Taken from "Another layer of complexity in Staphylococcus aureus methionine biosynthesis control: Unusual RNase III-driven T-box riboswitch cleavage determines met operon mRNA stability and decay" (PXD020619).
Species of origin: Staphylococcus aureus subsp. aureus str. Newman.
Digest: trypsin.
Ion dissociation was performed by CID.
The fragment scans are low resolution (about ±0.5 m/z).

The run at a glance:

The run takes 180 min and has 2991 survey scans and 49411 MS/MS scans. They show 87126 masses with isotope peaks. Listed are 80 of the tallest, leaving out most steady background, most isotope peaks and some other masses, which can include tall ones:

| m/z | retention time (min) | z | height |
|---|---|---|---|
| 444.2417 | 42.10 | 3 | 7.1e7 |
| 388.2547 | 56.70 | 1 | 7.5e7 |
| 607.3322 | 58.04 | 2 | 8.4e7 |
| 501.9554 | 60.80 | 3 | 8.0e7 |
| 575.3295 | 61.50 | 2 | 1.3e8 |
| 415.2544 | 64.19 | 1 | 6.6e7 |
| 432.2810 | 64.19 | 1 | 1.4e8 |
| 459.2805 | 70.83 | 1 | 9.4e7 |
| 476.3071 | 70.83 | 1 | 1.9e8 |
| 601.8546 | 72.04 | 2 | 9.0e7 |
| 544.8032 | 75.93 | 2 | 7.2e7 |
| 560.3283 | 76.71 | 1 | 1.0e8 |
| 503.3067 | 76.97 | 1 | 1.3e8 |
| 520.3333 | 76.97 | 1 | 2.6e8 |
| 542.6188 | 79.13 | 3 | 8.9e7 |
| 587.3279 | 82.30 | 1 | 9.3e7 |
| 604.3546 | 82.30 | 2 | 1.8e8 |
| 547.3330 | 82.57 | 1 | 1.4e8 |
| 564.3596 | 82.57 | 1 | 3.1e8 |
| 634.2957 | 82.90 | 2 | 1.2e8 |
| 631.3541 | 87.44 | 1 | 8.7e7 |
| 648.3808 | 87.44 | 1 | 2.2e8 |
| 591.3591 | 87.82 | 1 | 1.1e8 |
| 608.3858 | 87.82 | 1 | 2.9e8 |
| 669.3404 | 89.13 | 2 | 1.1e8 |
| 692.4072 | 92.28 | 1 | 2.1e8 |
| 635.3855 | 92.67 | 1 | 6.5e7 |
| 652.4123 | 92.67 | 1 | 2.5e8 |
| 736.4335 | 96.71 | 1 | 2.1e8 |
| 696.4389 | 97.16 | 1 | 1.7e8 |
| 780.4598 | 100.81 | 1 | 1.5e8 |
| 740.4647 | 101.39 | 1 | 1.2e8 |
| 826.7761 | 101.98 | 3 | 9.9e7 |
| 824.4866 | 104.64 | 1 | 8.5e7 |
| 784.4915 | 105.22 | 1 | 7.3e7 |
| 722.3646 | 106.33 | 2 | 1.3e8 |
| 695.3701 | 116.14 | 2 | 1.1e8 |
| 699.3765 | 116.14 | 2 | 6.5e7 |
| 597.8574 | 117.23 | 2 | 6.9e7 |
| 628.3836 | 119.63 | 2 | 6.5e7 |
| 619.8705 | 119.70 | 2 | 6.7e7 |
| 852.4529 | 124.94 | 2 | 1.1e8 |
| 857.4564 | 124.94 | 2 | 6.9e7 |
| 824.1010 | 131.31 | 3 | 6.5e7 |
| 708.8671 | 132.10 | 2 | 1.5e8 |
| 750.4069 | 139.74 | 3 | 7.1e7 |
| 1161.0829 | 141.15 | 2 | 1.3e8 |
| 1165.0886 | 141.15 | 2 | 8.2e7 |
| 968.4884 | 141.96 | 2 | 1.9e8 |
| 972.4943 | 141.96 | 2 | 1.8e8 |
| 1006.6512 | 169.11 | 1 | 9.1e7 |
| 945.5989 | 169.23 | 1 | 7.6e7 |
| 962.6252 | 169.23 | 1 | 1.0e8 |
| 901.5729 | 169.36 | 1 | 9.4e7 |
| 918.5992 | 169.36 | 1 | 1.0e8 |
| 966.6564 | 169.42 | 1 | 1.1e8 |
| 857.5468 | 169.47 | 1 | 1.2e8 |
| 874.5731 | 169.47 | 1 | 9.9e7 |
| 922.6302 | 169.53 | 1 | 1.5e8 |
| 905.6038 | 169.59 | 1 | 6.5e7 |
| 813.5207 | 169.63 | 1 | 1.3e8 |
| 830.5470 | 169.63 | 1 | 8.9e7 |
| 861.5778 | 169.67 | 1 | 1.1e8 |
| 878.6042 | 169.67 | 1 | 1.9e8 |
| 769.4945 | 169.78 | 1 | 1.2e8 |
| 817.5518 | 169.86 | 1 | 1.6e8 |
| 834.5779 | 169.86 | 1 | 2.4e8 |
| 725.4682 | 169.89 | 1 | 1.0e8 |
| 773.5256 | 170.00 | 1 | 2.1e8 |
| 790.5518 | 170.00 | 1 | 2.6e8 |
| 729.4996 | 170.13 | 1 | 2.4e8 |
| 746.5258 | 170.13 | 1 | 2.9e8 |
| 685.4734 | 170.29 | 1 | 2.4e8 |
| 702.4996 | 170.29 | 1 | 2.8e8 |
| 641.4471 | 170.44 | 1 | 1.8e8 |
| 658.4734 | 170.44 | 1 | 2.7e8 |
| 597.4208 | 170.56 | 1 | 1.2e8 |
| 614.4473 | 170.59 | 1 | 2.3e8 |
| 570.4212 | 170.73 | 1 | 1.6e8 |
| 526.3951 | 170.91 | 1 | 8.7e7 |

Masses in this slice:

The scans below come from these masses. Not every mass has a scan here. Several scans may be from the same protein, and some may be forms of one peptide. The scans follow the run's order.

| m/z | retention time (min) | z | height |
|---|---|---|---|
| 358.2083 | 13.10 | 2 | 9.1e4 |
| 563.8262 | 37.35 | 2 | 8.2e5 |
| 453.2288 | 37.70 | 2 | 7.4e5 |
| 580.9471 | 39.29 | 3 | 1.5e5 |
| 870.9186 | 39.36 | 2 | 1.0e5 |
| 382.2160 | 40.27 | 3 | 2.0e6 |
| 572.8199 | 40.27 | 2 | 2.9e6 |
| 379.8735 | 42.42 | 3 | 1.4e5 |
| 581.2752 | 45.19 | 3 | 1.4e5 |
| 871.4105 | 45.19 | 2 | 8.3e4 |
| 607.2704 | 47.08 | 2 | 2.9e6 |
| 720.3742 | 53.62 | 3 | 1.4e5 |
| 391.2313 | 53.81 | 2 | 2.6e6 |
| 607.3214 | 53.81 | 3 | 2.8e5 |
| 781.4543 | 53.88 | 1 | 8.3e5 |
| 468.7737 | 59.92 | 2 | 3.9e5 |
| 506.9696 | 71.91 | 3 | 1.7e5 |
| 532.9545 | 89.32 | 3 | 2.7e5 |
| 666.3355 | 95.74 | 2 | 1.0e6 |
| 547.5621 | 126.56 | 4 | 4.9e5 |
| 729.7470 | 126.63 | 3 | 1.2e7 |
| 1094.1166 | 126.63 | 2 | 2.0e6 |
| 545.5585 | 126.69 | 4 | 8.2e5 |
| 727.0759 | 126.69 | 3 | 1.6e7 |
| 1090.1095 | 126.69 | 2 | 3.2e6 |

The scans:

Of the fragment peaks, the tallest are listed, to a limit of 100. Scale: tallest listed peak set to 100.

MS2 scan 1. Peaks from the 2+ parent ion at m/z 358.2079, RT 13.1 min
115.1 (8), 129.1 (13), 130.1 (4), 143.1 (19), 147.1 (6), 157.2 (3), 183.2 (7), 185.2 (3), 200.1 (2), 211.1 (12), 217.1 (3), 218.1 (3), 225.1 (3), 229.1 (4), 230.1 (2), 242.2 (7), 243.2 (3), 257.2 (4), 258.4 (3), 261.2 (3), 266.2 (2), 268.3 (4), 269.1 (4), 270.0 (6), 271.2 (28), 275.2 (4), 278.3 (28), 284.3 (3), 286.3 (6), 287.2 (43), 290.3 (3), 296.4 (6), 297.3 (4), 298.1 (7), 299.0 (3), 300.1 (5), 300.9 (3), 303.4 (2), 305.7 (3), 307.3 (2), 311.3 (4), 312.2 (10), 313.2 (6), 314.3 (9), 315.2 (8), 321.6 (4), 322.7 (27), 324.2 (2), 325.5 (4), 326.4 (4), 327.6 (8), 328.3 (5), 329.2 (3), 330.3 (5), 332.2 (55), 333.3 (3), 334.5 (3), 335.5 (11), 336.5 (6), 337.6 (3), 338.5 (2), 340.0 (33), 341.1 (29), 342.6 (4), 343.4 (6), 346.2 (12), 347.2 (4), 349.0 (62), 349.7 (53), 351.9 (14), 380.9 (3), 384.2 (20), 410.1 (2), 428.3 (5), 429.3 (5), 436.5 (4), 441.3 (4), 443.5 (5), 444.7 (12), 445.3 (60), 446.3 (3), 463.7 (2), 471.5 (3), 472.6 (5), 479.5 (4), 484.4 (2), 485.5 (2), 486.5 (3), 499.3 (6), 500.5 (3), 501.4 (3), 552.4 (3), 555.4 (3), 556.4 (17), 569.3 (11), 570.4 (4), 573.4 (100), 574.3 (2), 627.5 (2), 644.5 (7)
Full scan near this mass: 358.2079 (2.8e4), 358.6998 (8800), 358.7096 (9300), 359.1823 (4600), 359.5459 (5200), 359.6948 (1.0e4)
Fragment matches:
| m/z | ion |
|---|---|
| 115.1 | a2 |
| 129.1 | y1-H2O |
| 143.1 | b2 |
| 147.1 | y1 |
| 271.2 | b3 |
| 275.2 | y2 |
| 287.2 | y5^2 |
| 322.7 | y6^2 |
| 332.2 | y3 |
| 349.0 | precursor-H2O^2 |
| 384.2 | b4 |
| 441.3 | b5 |
| 445.3 | y4 |
| 446.3 | y4 isotope |
| 556.4 | y5-NH3 |
| 569.3 | b6 |
| 570.4 | b6 isotope |
| 573.4 | y5 |
| 574.3 | y5 isotope |
Interpretation: AAQLGQK 99%
From: Dihydrolipoyl dehydrogenase (pdhD, P0A0E8)

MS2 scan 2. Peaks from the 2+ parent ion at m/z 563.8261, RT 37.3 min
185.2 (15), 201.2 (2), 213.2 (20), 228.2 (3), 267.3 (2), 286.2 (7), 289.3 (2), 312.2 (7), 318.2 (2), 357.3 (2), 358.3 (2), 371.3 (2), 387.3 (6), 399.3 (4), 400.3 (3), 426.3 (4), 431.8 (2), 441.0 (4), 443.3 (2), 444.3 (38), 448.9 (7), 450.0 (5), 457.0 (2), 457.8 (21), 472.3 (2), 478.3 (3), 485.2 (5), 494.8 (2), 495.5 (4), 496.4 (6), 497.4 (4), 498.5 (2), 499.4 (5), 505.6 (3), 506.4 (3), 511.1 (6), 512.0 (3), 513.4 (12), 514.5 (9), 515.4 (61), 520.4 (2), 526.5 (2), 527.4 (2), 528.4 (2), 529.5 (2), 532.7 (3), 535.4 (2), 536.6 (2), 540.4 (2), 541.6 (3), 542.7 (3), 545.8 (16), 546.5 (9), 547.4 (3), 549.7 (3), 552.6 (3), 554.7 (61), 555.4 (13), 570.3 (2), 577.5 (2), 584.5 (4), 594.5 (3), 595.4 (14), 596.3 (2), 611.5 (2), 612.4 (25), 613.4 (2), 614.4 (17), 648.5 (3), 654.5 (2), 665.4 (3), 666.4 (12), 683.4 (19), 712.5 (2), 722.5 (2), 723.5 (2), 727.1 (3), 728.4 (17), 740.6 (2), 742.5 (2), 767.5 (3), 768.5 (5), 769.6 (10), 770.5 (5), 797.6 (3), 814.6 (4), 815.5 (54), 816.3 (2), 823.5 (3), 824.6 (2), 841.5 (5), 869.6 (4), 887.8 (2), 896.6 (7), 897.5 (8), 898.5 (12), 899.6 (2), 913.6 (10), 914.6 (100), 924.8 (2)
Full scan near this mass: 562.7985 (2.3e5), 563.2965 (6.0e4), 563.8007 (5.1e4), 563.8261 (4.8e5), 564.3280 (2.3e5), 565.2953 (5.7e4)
Fragment matches:
| m/z | ion |
|---|---|
| 185.2 | y1 or a2 |
| 213.2 | b2 |
| 286.2 | y2 |
| 312.2 | b3 |
| 371.3 | a4 |
| 387.3 | y3 |
| 399.3 | b4 |
| 444.3 | y4 |
| 457.8 | y9^2 |
| 496.4 | b5-NH3 |
| 513.4 | b5 |
| 515.4 | y5 |
| 554.7 | precursor-H2O^2 |
| 595.4 | b6-NH3 |
| 612.4 | b6 |
| 613.4 | b6 isotope |
| 614.4 | y6 |
| 665.4 | b7-H2O |
| 666.4 | b7-NH3 |
| 683.4 | b7 |
| 722.5 | b8-H2O |
| 728.4 | y7 |
| 815.5 | y8 |
| 823.5 | b9-H2O |
| 841.5 | b9 |
| 896.6 | y9-H2O |
| 897.5 | y9-NH3 |
| 914.6 | y9 |
Interpretation: VIVSNVAGTTR[+10.0083] 99%
From: GTPase Der (der, A6QH24)

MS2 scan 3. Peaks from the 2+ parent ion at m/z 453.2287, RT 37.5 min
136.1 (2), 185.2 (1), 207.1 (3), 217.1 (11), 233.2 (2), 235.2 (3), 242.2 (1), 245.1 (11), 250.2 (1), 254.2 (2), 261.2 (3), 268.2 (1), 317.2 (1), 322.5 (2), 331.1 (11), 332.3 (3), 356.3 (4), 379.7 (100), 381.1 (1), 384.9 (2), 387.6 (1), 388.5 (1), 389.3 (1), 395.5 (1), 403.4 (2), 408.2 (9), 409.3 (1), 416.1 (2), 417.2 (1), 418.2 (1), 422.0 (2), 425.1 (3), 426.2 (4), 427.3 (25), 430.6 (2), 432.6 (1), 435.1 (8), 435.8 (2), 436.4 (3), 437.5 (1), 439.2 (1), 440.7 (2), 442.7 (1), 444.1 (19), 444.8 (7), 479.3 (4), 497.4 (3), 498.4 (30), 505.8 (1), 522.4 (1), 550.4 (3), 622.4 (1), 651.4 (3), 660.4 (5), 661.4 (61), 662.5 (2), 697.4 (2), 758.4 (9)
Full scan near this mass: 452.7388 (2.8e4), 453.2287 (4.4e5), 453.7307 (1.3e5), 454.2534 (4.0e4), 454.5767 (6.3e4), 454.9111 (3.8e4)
Fragment matches:
| m/z | ion |
|---|---|
| 136.1 | Imm-Y |
| 217.1 | a2 |
| 245.1 | b2 |
| 331.1 | y6^2 |
| 356.3 | y3 |
| 379.7 | y7^2 |
| 408.2 | b3 |
| 427.3 | y4 |
| 444.1 | precursor-H2O^2 |
| 479.3 | b4 |
| 498.4 | y5 |
| 550.4 | b5 |
| 661.4 | y6 |
| 662.5 | y6 isotope |
| 758.4 | y7 |
Interpretation: FPYAANGR[+10.0083] 99%
From: Dihydrolipoyl dehydrogenase (pdhD, P0A0E8)

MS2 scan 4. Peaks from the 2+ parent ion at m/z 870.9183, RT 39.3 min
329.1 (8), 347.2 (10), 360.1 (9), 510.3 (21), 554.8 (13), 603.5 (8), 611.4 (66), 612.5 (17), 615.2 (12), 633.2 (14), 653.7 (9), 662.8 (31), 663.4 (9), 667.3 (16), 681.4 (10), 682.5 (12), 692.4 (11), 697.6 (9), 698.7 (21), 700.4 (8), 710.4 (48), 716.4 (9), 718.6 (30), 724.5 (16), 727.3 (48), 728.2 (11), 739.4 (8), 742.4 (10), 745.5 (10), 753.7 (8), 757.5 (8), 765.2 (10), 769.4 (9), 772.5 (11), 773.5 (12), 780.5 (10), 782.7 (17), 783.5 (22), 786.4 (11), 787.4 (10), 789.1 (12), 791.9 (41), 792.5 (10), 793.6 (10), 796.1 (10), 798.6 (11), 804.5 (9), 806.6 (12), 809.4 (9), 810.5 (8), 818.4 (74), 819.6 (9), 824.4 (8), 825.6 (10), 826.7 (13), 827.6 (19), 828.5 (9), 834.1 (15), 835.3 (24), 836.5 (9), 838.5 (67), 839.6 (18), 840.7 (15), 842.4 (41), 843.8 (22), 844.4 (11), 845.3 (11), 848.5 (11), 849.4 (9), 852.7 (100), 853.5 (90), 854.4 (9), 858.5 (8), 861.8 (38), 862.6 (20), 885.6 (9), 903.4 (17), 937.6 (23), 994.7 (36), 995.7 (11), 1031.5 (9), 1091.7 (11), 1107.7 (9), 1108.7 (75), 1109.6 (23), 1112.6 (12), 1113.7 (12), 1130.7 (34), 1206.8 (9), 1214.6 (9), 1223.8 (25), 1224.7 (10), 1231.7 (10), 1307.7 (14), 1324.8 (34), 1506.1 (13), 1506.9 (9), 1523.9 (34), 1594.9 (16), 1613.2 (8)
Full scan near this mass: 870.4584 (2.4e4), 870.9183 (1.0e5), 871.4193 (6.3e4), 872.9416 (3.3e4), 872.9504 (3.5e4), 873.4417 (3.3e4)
Fragment matches:
| m/z | ion |
|---|---|
| 347.2 | y3 |
| 510.3 | y4 |
| 611.4 | y5 |
| 612.5 | y5 isotope |
| 633.2 | b6 |
| 662.8 | y12^2 |
| 692.4 | y6-H2O |
| 710.4 | y6 |
| 727.3 | y13^2 |
| 753.7 | b14-H2O^2 |
| 786.4 | b8-H2O |
| 791.9 | y14^2 |
| 804.5 | b8 |
| 827.6 | y15^2 |
| 838.5 | y7 |
| 839.6 | y7 isotope |
| 861.8 | precursor-H2O^2 |
| 903.4 | b9 |
| 937.6 | y8 |
| 994.7 | y9 |
| 995.7 | y9 isotope |
| 1031.5 | b10 |
| 1091.7 | y10-NH3 |
| 1108.7 | y10 |
| 1109.6 | y10 isotope |
| 1112.6 | b11-H2O |
| 1130.7 | b11 |
| 1214.6 | b12-NH3 |
| 1223.8 | y11 |
| 1224.7 | y11 isotope |
| 1231.7 | b12 |
| 1324.8 | y12 |
| 1523.9 | b14 |
| 1594.9 | b15 |
Interpretation: SAEETDNGVKVTYEAK 99%
From: Dihydrolipoyl dehydrogenase (pdhD, P0A0E8)

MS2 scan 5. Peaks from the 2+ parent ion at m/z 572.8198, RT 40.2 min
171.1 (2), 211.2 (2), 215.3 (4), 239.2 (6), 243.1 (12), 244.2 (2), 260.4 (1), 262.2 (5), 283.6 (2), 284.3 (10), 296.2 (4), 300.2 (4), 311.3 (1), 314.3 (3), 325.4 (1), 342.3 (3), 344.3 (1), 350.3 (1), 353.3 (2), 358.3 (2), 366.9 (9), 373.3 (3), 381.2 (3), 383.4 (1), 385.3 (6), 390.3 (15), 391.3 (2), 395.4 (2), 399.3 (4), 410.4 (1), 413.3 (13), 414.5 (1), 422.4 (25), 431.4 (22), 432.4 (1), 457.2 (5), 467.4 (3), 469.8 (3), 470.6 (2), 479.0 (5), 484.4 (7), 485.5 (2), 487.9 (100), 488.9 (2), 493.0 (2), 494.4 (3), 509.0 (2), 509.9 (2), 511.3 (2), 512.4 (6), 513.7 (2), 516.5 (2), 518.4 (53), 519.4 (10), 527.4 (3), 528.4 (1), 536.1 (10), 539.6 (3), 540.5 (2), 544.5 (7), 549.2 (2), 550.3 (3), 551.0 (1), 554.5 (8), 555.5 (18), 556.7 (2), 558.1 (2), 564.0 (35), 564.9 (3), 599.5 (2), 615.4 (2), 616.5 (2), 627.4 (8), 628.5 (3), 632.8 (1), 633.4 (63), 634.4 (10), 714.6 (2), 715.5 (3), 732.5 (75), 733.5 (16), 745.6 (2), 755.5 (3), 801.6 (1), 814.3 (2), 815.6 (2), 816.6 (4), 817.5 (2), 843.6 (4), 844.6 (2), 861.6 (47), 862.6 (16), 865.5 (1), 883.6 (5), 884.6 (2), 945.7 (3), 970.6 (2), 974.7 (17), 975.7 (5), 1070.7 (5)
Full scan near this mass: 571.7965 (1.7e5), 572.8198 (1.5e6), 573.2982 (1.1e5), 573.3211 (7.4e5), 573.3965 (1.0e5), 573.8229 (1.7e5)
Fragment matches:
| m/z | ion |
|---|---|
| 262.2 | y2 |
| 284.3 | b3 |
| 366.9 | y6^2 |
| 373.3 | y3-NH3 |
| 385.3 | a4 |
| 390.3 | y3 |
| 391.3 | y3 isotope |
| 395.4 | b4-H2O |
| 413.3 | b4 |
| 414.5 | b4 isotope |
| 422.4 | y7-H2O^2 |
| 431.4 | y7^2 |
| 484.4 | a5 |
| 487.9 | y8^2 |
| 494.4 | b5-H2O |
| 512.4 | b5 |
| 518.4 | y4 |
| 519.4 | y4 isotope |
| 544.5 | y9^2 |
| 564.0 | precursor-H2O^2 |
| 627.4 | b6 |
| 628.5 | b6 isotope |
| 633.4 | y5 |
| 634.4 | y5 isotope |
| 715.5 | y6-NH3 |
| 732.5 | y6 |
| 733.5 | y6 isotope |
| 755.5 | b7 |
| 843.6 | y7-H2O |
| 844.6 | y7-H2O isotope |
| 861.6 | y7 |
| 862.6 | y7 isotope |
| 883.6 | b8 |
| 884.6 | b8 isotope |
| 970.6 | b9 |
| 974.7 | y8 |
| 975.7 | y8 isotope |
| 1070.7 | y9-NH3 |
Interpretation: GLLEVDKQSR 99%
From: Dihydrolipoyl dehydrogenase (pdhD, P0A0E8)

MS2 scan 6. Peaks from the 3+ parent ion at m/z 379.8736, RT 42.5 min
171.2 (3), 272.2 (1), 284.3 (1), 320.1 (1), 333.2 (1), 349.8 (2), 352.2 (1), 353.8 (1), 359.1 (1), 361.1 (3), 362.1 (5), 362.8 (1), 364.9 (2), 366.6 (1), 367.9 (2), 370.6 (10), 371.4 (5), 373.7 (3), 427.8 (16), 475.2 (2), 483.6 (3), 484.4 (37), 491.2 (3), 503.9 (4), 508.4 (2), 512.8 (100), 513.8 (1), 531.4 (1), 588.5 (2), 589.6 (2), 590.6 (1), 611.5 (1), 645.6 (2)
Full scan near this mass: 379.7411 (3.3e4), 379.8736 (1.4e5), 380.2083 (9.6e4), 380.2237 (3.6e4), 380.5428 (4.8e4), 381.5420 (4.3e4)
Fragment matches:
| m/z | ion |
|---|---|
| 171.2 | b2 |
| 427.8 | y7^2 |
| 484.4 | y8^2 |
| 503.9 | y9-H2O^2 |
| 512.8 | y9^2 |
Interpretation: IGLSQMHVSR[+10.0083] 99%
From: RNA polymerase sigma factor (sigB, A0A0H3K9K0)

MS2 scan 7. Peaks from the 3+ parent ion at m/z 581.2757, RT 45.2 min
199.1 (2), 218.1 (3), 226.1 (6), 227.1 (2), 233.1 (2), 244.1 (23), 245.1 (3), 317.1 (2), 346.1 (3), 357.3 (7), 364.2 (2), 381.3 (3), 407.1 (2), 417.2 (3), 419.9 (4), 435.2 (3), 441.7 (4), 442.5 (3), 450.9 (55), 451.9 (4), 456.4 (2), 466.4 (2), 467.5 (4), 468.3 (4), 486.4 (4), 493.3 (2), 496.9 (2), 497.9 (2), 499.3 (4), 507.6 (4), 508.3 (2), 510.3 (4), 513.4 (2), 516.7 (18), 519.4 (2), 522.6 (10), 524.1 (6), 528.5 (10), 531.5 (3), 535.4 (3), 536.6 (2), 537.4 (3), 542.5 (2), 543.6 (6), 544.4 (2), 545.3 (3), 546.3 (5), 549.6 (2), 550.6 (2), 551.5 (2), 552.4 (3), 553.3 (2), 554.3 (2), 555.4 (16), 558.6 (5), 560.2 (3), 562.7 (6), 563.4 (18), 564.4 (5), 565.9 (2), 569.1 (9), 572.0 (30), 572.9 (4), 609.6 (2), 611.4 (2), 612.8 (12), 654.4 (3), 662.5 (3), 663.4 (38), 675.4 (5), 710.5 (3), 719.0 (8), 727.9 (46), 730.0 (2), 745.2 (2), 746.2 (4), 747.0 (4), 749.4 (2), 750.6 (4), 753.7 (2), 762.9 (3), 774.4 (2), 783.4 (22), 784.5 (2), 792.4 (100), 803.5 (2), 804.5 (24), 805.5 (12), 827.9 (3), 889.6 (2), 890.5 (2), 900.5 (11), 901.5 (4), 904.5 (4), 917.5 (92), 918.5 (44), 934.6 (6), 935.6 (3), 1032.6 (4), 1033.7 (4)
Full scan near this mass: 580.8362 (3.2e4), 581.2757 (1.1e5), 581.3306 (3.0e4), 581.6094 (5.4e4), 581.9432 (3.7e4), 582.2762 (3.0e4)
Compared with scan 4, this peptide measures about 0.98 Da heavier. Recurring here: scan 4's y4, y5 and y6.
Fragment matches:
| m/z | ion |
|---|---|
| 218.1 | y2 |
| 417.2 | b4 |
| 510.3 | y4 |
| 516.7 | b10^2 |
| 555.4 | y10^2 |
| 611.4 | y5 |
| 612.8 | y11^2 |
| 663.4 | y12^2 |
| 710.5 | y6 |
| 719.0 | y13-H2O^2 |
| 727.9 | y13^2 |
| 783.4 | y14-H2O^2 |
| 792.4 | y14^2 |
| 904.5 | b9 |
Interpretation: SAEETDN[+0.9840]GVKVTYEAK 95%
From: Dihydrolipoyl dehydrogenase (pdhD, P0A0E8)

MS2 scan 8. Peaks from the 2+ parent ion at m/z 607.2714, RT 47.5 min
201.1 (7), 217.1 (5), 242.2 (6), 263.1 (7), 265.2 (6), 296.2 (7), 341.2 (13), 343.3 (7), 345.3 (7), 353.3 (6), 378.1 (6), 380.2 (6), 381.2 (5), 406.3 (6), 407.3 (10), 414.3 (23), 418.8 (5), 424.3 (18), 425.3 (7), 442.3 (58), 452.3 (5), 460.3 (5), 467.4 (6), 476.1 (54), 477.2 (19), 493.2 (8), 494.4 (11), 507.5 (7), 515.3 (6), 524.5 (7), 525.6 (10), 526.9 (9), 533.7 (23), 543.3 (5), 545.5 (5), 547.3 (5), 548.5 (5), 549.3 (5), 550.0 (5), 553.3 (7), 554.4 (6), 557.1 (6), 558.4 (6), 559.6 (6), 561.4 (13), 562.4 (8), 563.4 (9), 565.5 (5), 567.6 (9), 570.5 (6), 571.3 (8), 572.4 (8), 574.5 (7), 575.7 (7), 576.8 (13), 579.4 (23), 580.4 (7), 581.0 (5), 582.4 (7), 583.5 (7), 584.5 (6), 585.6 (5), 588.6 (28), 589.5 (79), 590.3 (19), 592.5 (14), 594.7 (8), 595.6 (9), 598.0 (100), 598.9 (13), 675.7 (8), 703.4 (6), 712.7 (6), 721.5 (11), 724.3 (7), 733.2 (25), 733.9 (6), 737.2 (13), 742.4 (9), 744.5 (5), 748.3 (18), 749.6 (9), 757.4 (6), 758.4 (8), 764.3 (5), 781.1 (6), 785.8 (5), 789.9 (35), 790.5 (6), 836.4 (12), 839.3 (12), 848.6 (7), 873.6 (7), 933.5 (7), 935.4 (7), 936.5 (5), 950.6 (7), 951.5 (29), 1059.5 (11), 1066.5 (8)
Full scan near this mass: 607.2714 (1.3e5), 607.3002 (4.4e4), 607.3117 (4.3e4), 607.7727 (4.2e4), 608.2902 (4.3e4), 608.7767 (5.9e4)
Fragment matches:
| m/z | ion |
|---|---|
| 263.1 | b2 |
| 341.2 | y2 |
| 378.1 | b3 |
| 460.3 | y3-NH3 |
| 476.1 | y7^2 |
| 493.2 | b4 |
| 533.7 | y8^2 |
| 592.5 | y4 |
| 598.0 | precursor-H2O^2 |
| 703.4 | y5-H2O |
| 721.5 | y5 |
| 737.2 | b6 |
| 836.4 | y6 |
| 933.5 | y7-H2O |
| 951.5 | y7 |
| 1059.5 | b8 |
| 1066.5 | y8 |
Interpretation: FDDDEDK[+8.0142]WK[+8.0142] 99%
From: Putative phosphoesterase NWMN_0885 (NWMN_0885, A6QFM5) (or a close relative)

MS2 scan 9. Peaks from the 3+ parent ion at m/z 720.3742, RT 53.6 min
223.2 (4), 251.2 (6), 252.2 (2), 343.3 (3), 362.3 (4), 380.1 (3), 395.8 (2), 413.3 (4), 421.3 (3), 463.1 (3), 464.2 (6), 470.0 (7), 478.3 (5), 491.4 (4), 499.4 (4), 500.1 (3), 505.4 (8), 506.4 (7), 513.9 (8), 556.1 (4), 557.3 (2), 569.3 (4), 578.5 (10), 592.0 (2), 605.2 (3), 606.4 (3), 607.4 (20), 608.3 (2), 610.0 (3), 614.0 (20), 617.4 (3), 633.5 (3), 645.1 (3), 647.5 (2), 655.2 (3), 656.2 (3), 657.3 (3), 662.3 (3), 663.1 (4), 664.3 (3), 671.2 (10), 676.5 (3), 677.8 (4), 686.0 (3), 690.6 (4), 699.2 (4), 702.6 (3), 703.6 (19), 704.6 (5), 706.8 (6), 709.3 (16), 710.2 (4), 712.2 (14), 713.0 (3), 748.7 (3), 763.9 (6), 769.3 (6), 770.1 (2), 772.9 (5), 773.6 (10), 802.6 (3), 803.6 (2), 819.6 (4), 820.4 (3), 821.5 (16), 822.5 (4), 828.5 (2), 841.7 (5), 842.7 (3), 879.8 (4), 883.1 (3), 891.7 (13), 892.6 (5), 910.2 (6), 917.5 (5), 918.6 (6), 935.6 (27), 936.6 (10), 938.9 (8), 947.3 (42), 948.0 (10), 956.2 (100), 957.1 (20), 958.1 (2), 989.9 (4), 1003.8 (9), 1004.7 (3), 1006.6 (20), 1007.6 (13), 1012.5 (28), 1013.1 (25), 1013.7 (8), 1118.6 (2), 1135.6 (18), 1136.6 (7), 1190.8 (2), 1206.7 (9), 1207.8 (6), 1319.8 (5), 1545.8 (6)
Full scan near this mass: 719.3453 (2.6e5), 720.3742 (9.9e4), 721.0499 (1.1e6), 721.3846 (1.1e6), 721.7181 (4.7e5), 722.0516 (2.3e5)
Fragment matches: none
Interpretation: no confident match

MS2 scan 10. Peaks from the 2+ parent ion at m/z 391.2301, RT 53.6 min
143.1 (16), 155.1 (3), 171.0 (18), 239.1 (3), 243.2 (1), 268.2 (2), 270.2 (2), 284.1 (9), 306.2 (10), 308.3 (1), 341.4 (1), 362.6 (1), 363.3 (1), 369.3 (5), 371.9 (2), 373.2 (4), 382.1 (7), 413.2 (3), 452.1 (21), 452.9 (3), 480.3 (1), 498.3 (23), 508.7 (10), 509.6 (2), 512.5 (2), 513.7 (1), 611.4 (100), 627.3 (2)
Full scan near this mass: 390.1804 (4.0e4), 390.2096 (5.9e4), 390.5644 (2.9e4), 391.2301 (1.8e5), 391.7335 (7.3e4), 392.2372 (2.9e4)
Against scan 5, the neutral mass is about 363.18 Da lighter. Recurring here: scan 5's b3, b4 and b6. Moved by the same mass: scan 5's y4 to 155.1 (y1 here), y5 to 270.2 (y2 here), y6 to 369.3 (y3 here), y7 to 498.3 (y4 here), y8 to 611.4 (y5 here).
Fragment matches:
| m/z | ion |
|---|---|
| 143.1 | a2 |
| 155.1 | y1 |
| 171.0 | b2 |
| 270.2 | y2 |
| 284.1 | b3 |
| 306.2 | y5^2 |
| 369.3 | y3 |
| 413.2 | b4 |
| 498.3 | y4 |
| 611.4 | y5 |
| 627.3 | b6 |
Interpretation: GLLEVDK[+8.0142] 99%
From: Dihydrolipoyl dehydrogenase (pdhD, P0A0E8)

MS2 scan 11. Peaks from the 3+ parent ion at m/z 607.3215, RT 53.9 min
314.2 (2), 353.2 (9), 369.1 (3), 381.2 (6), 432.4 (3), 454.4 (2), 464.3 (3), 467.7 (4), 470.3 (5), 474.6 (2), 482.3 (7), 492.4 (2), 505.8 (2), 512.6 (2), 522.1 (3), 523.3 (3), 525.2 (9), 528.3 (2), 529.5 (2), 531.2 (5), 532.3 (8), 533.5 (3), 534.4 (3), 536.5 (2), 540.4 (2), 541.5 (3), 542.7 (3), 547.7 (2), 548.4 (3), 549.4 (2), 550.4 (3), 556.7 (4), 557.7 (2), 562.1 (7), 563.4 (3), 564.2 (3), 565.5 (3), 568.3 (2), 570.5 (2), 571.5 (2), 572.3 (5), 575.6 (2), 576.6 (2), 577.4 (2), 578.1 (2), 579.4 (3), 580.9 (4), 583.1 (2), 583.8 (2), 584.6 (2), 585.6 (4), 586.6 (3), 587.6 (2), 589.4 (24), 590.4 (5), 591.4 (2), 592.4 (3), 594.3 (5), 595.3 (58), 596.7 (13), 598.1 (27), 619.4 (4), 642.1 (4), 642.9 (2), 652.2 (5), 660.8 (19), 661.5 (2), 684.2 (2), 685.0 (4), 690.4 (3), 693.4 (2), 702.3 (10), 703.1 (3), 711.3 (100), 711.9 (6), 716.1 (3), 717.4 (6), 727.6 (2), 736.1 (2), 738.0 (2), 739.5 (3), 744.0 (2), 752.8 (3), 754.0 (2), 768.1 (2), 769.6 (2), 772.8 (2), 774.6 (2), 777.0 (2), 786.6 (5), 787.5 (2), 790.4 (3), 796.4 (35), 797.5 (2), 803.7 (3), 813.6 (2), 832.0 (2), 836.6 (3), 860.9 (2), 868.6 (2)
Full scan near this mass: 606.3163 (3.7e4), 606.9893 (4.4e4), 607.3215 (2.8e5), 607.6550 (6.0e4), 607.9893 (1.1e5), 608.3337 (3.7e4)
Fragment matches:
| m/z | ion |
|---|---|
| 596.7 | y10^2 |
| 598.1 | y5 |
| 660.8 | y11^2 |
| 702.3 | y12-H2O^2 |
| 711.3 | y12^2 |
| 796.4 | y14^2 |
Interpretation: EVGLTQEEAK[+8.0142]EQTALR[+10.0083] 99%
From: UPF0291 protein SAV1341 (SAV1341, P60074)

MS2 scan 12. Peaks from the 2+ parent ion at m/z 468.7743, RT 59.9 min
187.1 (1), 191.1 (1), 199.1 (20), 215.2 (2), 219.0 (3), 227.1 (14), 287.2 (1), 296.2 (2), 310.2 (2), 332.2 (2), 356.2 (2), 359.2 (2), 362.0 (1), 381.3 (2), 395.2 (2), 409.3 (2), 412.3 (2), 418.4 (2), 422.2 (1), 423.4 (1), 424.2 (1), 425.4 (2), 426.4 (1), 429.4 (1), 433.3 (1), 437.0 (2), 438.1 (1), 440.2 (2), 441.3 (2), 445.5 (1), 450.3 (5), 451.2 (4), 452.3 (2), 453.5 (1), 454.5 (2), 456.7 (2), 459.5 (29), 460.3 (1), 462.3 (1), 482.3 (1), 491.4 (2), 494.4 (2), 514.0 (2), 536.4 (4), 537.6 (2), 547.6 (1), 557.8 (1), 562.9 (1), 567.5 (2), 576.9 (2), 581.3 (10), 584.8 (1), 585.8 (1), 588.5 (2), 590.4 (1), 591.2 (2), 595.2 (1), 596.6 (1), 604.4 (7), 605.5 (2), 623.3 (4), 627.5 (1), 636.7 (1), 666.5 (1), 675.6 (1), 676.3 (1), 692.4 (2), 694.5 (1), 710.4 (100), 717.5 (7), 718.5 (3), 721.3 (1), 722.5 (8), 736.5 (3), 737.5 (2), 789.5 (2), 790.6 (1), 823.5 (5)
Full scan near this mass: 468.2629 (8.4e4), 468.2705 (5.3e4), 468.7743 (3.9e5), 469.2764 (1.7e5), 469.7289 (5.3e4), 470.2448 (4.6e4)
Fragment matches:
| m/z | ion |
|---|---|
| 199.1 | a2 |
| 227.1 | b2 |
| 310.2 | y2 |
| 412.3 | y7^2 |
| 459.5 | precursor-H2O^2 |
| 581.3 | y5 |
| 710.4 | y6 |
| 823.5 | y7 |
Interpretation: LIESLAYK 99%
From: RNA polymerase sigma factor (sigB, A0A0H3K9K0)

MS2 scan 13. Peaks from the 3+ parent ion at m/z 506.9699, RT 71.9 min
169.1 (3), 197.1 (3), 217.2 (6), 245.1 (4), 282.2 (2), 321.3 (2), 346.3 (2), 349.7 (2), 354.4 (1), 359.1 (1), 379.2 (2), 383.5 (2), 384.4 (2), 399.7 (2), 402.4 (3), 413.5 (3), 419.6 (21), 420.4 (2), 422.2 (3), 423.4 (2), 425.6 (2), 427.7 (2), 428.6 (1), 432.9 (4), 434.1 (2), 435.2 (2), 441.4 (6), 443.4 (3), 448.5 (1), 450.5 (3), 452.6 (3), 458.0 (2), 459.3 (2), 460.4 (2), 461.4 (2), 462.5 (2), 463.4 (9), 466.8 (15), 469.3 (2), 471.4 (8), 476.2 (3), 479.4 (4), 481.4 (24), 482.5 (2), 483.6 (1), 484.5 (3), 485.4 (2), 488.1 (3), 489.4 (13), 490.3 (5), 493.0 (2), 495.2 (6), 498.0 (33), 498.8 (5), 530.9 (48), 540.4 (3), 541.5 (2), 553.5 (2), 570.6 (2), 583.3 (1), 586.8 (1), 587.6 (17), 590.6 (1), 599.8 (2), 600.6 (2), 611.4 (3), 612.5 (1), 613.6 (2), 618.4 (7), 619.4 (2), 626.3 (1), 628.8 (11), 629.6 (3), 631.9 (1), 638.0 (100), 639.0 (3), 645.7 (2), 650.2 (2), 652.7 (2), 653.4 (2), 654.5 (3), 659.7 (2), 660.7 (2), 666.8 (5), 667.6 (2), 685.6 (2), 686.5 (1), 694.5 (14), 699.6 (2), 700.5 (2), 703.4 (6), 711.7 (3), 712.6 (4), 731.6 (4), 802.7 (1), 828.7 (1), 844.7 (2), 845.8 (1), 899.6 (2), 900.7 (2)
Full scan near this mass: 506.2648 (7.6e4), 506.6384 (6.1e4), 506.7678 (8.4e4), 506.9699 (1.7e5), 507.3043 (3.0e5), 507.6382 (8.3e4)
Fragment matches:
| m/z | ion |
|---|---|
| 217.2 | a2 |
| 245.1 | b2 |
| 402.4 | y6^2 |
| 419.6 | y11-H2O^3 |
| 459.3 | b4 |
| 463.4 | y12-H2O^3 |
| 481.4 | y8^2 or b9-H2O^2 |
| 530.9 | y9^2 |
| 587.6 | y10^2 |
| 611.4 | b11^2 |
| 628.8 | y11-H2O^2 |
| 638.0 | y11^2 |
| 694.5 | y12-H2O^2 |
| 703.4 | y12^2 |
Interpretation: LMTIVGTR[+10.0083]PEIIR[+10.0083] 99%
From: Capsular polysaccharide synthesis enzyme CapG (capG, A0A0H3K5M7)

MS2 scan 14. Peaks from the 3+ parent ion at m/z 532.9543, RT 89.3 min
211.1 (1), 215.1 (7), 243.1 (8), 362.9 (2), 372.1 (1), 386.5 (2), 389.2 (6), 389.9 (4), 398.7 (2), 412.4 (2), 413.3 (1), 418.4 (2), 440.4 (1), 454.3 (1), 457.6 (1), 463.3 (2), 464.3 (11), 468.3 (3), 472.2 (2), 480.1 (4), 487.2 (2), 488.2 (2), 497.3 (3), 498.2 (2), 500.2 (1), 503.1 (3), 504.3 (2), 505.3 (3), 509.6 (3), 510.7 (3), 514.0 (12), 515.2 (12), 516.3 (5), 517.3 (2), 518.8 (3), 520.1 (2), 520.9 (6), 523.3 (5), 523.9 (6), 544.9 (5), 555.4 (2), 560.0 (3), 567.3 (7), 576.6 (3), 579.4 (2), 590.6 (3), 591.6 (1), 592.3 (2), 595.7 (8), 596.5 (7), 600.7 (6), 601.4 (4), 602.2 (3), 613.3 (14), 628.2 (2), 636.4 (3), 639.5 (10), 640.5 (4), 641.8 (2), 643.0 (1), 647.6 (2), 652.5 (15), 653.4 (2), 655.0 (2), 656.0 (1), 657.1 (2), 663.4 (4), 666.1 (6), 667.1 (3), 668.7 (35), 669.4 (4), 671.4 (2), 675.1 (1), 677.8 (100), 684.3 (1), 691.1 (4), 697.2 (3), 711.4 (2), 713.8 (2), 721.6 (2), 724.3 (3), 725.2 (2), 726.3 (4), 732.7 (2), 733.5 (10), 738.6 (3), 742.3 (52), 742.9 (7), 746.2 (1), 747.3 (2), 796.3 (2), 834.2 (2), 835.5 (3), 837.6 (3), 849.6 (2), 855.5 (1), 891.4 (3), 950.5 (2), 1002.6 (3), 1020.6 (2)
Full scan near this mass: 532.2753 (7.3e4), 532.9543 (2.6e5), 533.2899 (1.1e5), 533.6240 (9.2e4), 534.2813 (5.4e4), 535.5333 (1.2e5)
Fragment matches:
| m/z | ion |
|---|---|
| 215.1 | a2 |
| 243.1 | b2 |
| 464.3 | y4 |
| 613.3 | y10^2 |
| 668.7 | y11-H2O^2 |
| 677.8 | y11^2 |
| 726.3 | y6 |
| 733.5 | y12-H2O^2 |
| 742.3 | b6 or y12^2 |
| 1002.6 | y8 |
Interpretation: IEESK[+8.0142]FEFDPLVK[+8.0142] 99%
From: Capsular polysaccharide synthesis enzyme CapG (capG, A0A0H3K5M7)

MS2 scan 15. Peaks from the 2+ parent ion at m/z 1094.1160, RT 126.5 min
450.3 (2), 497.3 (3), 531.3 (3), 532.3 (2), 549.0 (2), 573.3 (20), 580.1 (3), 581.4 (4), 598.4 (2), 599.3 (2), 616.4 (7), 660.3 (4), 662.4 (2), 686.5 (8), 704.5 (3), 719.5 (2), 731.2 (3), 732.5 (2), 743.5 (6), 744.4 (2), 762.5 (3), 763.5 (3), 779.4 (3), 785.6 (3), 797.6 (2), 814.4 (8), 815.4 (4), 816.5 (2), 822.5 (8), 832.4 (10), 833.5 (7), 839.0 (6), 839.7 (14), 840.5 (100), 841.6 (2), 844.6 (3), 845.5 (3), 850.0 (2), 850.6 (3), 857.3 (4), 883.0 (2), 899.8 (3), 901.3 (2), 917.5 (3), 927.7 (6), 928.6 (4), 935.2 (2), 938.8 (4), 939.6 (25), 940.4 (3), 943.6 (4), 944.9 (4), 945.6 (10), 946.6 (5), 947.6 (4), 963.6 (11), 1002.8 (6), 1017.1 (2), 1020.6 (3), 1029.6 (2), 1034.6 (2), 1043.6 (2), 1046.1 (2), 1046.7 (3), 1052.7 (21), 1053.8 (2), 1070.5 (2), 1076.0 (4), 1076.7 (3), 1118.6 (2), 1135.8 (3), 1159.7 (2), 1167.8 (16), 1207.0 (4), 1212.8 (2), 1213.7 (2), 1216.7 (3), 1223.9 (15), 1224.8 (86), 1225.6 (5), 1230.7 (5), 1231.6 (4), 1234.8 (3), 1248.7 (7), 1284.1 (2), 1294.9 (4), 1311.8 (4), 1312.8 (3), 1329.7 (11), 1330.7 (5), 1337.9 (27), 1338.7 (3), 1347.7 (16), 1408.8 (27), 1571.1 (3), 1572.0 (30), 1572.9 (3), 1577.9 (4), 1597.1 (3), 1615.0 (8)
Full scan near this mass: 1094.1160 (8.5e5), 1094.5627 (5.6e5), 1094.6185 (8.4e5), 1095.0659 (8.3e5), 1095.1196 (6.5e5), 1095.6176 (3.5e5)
Fragment matches:
| m/z | ion |
|---|---|
| 573.3 | y5 |
| 598.4 | b6-H2O |
| 616.4 | b6 |
| 686.5 | y6 |
| 743.5 | y7 |
| 744.4 | y7 isotope |
| 762.5 | b7-NH3 |
| 779.4 | b7 |
| 832.4 | b8-H2O |
| 840.5 | y8 |
| 841.6 | y8 isotope |
| 850.6 | b8 |
| 939.6 | y9 |
| 940.4 | y9 isotope |
| 945.6 | b9-H2O |
| 963.6 | b9 |
| 1020.6 | b10 |
| 1052.7 | y10 |
| 1053.8 | y10 isotope |
| 1118.6 | b11-NH3 |
| 1167.8 | y11 |
| 1224.8 | y12 |
| 1225.6 | y12 isotope |
| 1230.7 | b12-H2O |
| 1248.7 | b12 |
| 1329.7 | b13-H2O |
| 1337.9 | y13 |
| 1338.7 | y13 isotope |
| 1347.7 | b13 |
| 1408.8 | y14 |
| 1572.0 | y15 |
| 1572.9 | y15 isotope |
| 1615.0 | b16 |
Interpretation: TSISNIYAIGDIVPGLPLAHK[+8.0142] 99%
From: Dihydrolipoyl dehydrogenase (pdhD, P0A0E8)

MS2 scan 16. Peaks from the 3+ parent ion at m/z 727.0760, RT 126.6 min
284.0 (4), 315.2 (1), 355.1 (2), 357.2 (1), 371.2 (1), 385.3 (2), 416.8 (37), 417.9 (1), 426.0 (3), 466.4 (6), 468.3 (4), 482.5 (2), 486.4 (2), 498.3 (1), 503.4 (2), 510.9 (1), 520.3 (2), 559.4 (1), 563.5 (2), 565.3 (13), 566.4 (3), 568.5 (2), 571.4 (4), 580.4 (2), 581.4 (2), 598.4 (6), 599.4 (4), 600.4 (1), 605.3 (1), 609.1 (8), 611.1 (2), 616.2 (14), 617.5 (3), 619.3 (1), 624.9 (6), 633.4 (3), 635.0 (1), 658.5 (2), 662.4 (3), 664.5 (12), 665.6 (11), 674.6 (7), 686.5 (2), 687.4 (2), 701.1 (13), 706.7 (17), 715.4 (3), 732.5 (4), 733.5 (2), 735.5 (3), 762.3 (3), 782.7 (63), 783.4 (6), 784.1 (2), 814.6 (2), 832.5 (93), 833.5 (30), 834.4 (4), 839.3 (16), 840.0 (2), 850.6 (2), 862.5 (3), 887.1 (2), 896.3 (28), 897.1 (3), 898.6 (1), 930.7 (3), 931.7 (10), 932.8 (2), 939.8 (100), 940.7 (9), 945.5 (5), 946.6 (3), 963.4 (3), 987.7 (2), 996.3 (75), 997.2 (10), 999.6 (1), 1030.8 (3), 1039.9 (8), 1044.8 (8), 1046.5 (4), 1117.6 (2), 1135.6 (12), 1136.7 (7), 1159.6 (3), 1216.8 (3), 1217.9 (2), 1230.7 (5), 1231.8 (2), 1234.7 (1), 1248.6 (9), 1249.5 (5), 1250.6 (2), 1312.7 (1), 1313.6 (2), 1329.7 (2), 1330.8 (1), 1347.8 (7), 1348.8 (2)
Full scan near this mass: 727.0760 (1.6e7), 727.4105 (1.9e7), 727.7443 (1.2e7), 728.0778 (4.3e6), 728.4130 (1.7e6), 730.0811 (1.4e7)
Against scan 15, the neutral mass is about 8.01 Da lighter. Shared peaks include that scan's b6, b8, b9, b12 and b13. Shifted by that mass: scan 15's y5 to 565.3, y7 to 735.5, y8 to 832.5, y9 to 931.7, y10 to 1044.8.
Fragment matches:
| m/z | ion |
|---|---|
| 416.8 | y8^2 |
| 468.3 | y4 |
| 565.3 | y5 |
| 566.4 | y5 isotope |
| 598.4 | b6-H2O |
| 609.1 | y12^2 |
| 616.2 | b6 |
| 624.9 | b12^2 |
| 664.5 | y19^3 |
| 674.6 | b13^2 |
| 701.1 | y14^2 |
| 735.5 | y7 |
| 762.3 | b7-NH3 |
| 782.7 | y15^2 |
| 814.6 | y8-H2O |
| 832.5 | y8 |
| 833.5 | y8 isotope |
| 839.3 | y16^2 |
| 850.6 | b8 |
| 896.3 | y17^2 |
| 931.7 | y9 |
| 932.8 | y9 isotope |
| 939.8 | y18^2 |
| 945.5 | b9-H2O |
| 963.4 | b9 |
| 996.3 | y19^2 |
| 1039.9 | y20^2 |
| 1044.8 | y10 |
| 1135.6 | b11 |
| 1136.7 | b11 isotope |
| 1159.6 | y11 |
| 1216.8 | y12 |
| 1217.9 | y12 isotope |
| 1248.6 | b12 |
| 1249.5 | b12 isotope |
| 1347.8 | b13 |
| 1348.8 | b13 isotope |
Interpretation: TSISNIYAIGDIVPGLPLAHK 99%
From: Dihydrolipoyl dehydrogenase (pdhD, P0A0E8)

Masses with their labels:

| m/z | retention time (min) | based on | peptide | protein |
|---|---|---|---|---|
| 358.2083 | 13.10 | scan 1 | AAQLGQK | pdhD |
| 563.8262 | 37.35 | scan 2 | VIVSNVAGTTR[+10.0083] | der |
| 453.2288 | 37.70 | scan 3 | FPYAANGR[+10.0083] | pdhD |
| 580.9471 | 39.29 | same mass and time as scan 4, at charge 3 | SAEETDNGVKVTYEAK | pdhD |
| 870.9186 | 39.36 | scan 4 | SAEETDNGVKVTYEAK | pdhD |
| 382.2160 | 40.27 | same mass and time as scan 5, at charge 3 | GLLEVDKQSR | pdhD |
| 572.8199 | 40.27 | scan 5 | GLLEVDKQSR | pdhD |
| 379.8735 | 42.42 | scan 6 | IGLSQMHVSR[+10.0083] | sigB |
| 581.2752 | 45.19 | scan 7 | SAEETDN[+0.9840]GVKVTYEAK | pdhD |
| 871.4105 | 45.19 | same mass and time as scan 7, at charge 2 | SAEETDN[+0.9840]GVKVTYEAK | pdhD |
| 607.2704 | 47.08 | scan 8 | FDDDEDK[+8.0142]WK[+8.0142] | NWMN_0885 (or a close relative) |
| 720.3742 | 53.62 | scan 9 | not assigned | - |
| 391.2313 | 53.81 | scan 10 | GLLEVDK[+8.0142] | pdhD |
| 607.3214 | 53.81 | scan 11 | EVGLTQEEAK[+8.0142]EQTALR[+10.0083] | SAV1341 |
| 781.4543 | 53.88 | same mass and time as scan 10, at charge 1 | GLLEVDK[+8.0142] | pdhD |
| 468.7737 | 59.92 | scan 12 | LIESLAYK | sigB |
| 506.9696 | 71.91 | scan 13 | LMTIVGTR[+10.0083]PEIIR[+10.0083] | capG |
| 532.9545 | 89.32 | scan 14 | IEESK[+8.0142]FEFDPLVK[+8.0142] | capG |
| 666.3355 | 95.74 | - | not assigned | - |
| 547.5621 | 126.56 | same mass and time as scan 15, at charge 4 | TSISNIYAIGDIVPGLPLAHK[+8.0142] | pdhD |
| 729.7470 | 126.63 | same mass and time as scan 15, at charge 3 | TSISNIYAIGDIVPGLPLAHK[+8.0142] | pdhD |
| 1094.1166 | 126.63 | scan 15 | TSISNIYAIGDIVPGLPLAHK[+8.0142] | pdhD |
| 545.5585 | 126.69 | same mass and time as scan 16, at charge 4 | TSISNIYAIGDIVPGLPLAHK | pdhD |
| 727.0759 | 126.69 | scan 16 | TSISNIYAIGDIVPGLPLAHK | pdhD |
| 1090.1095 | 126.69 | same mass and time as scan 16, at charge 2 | TSISNIYAIGDIVPGLPLAHK | pdhD |

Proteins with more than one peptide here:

- Scans 1, 3, 4, 5, 7, 10, 15 and 16: 6 peptides of Dihydrolipoyl dehydrogenase (pdhD, P0A0E8). These scans cover residues 28-34, 242-257, 294-324 and 380-387 of its 468 residues.
- Scans 6 and 12: 2 peptides of RNA polymerase sigma factor (sigB, A0A0H3K9K0). These scans cover residues 42-49 and 232-241 of its 256 residues.
- Scans 13 and 14: 2 peptides of Capsular polysaccharide synthesis enzyme CapG (capG, A0A0H3K5M7). These scans cover residues 6-18 and 246-258 of its 374 residues.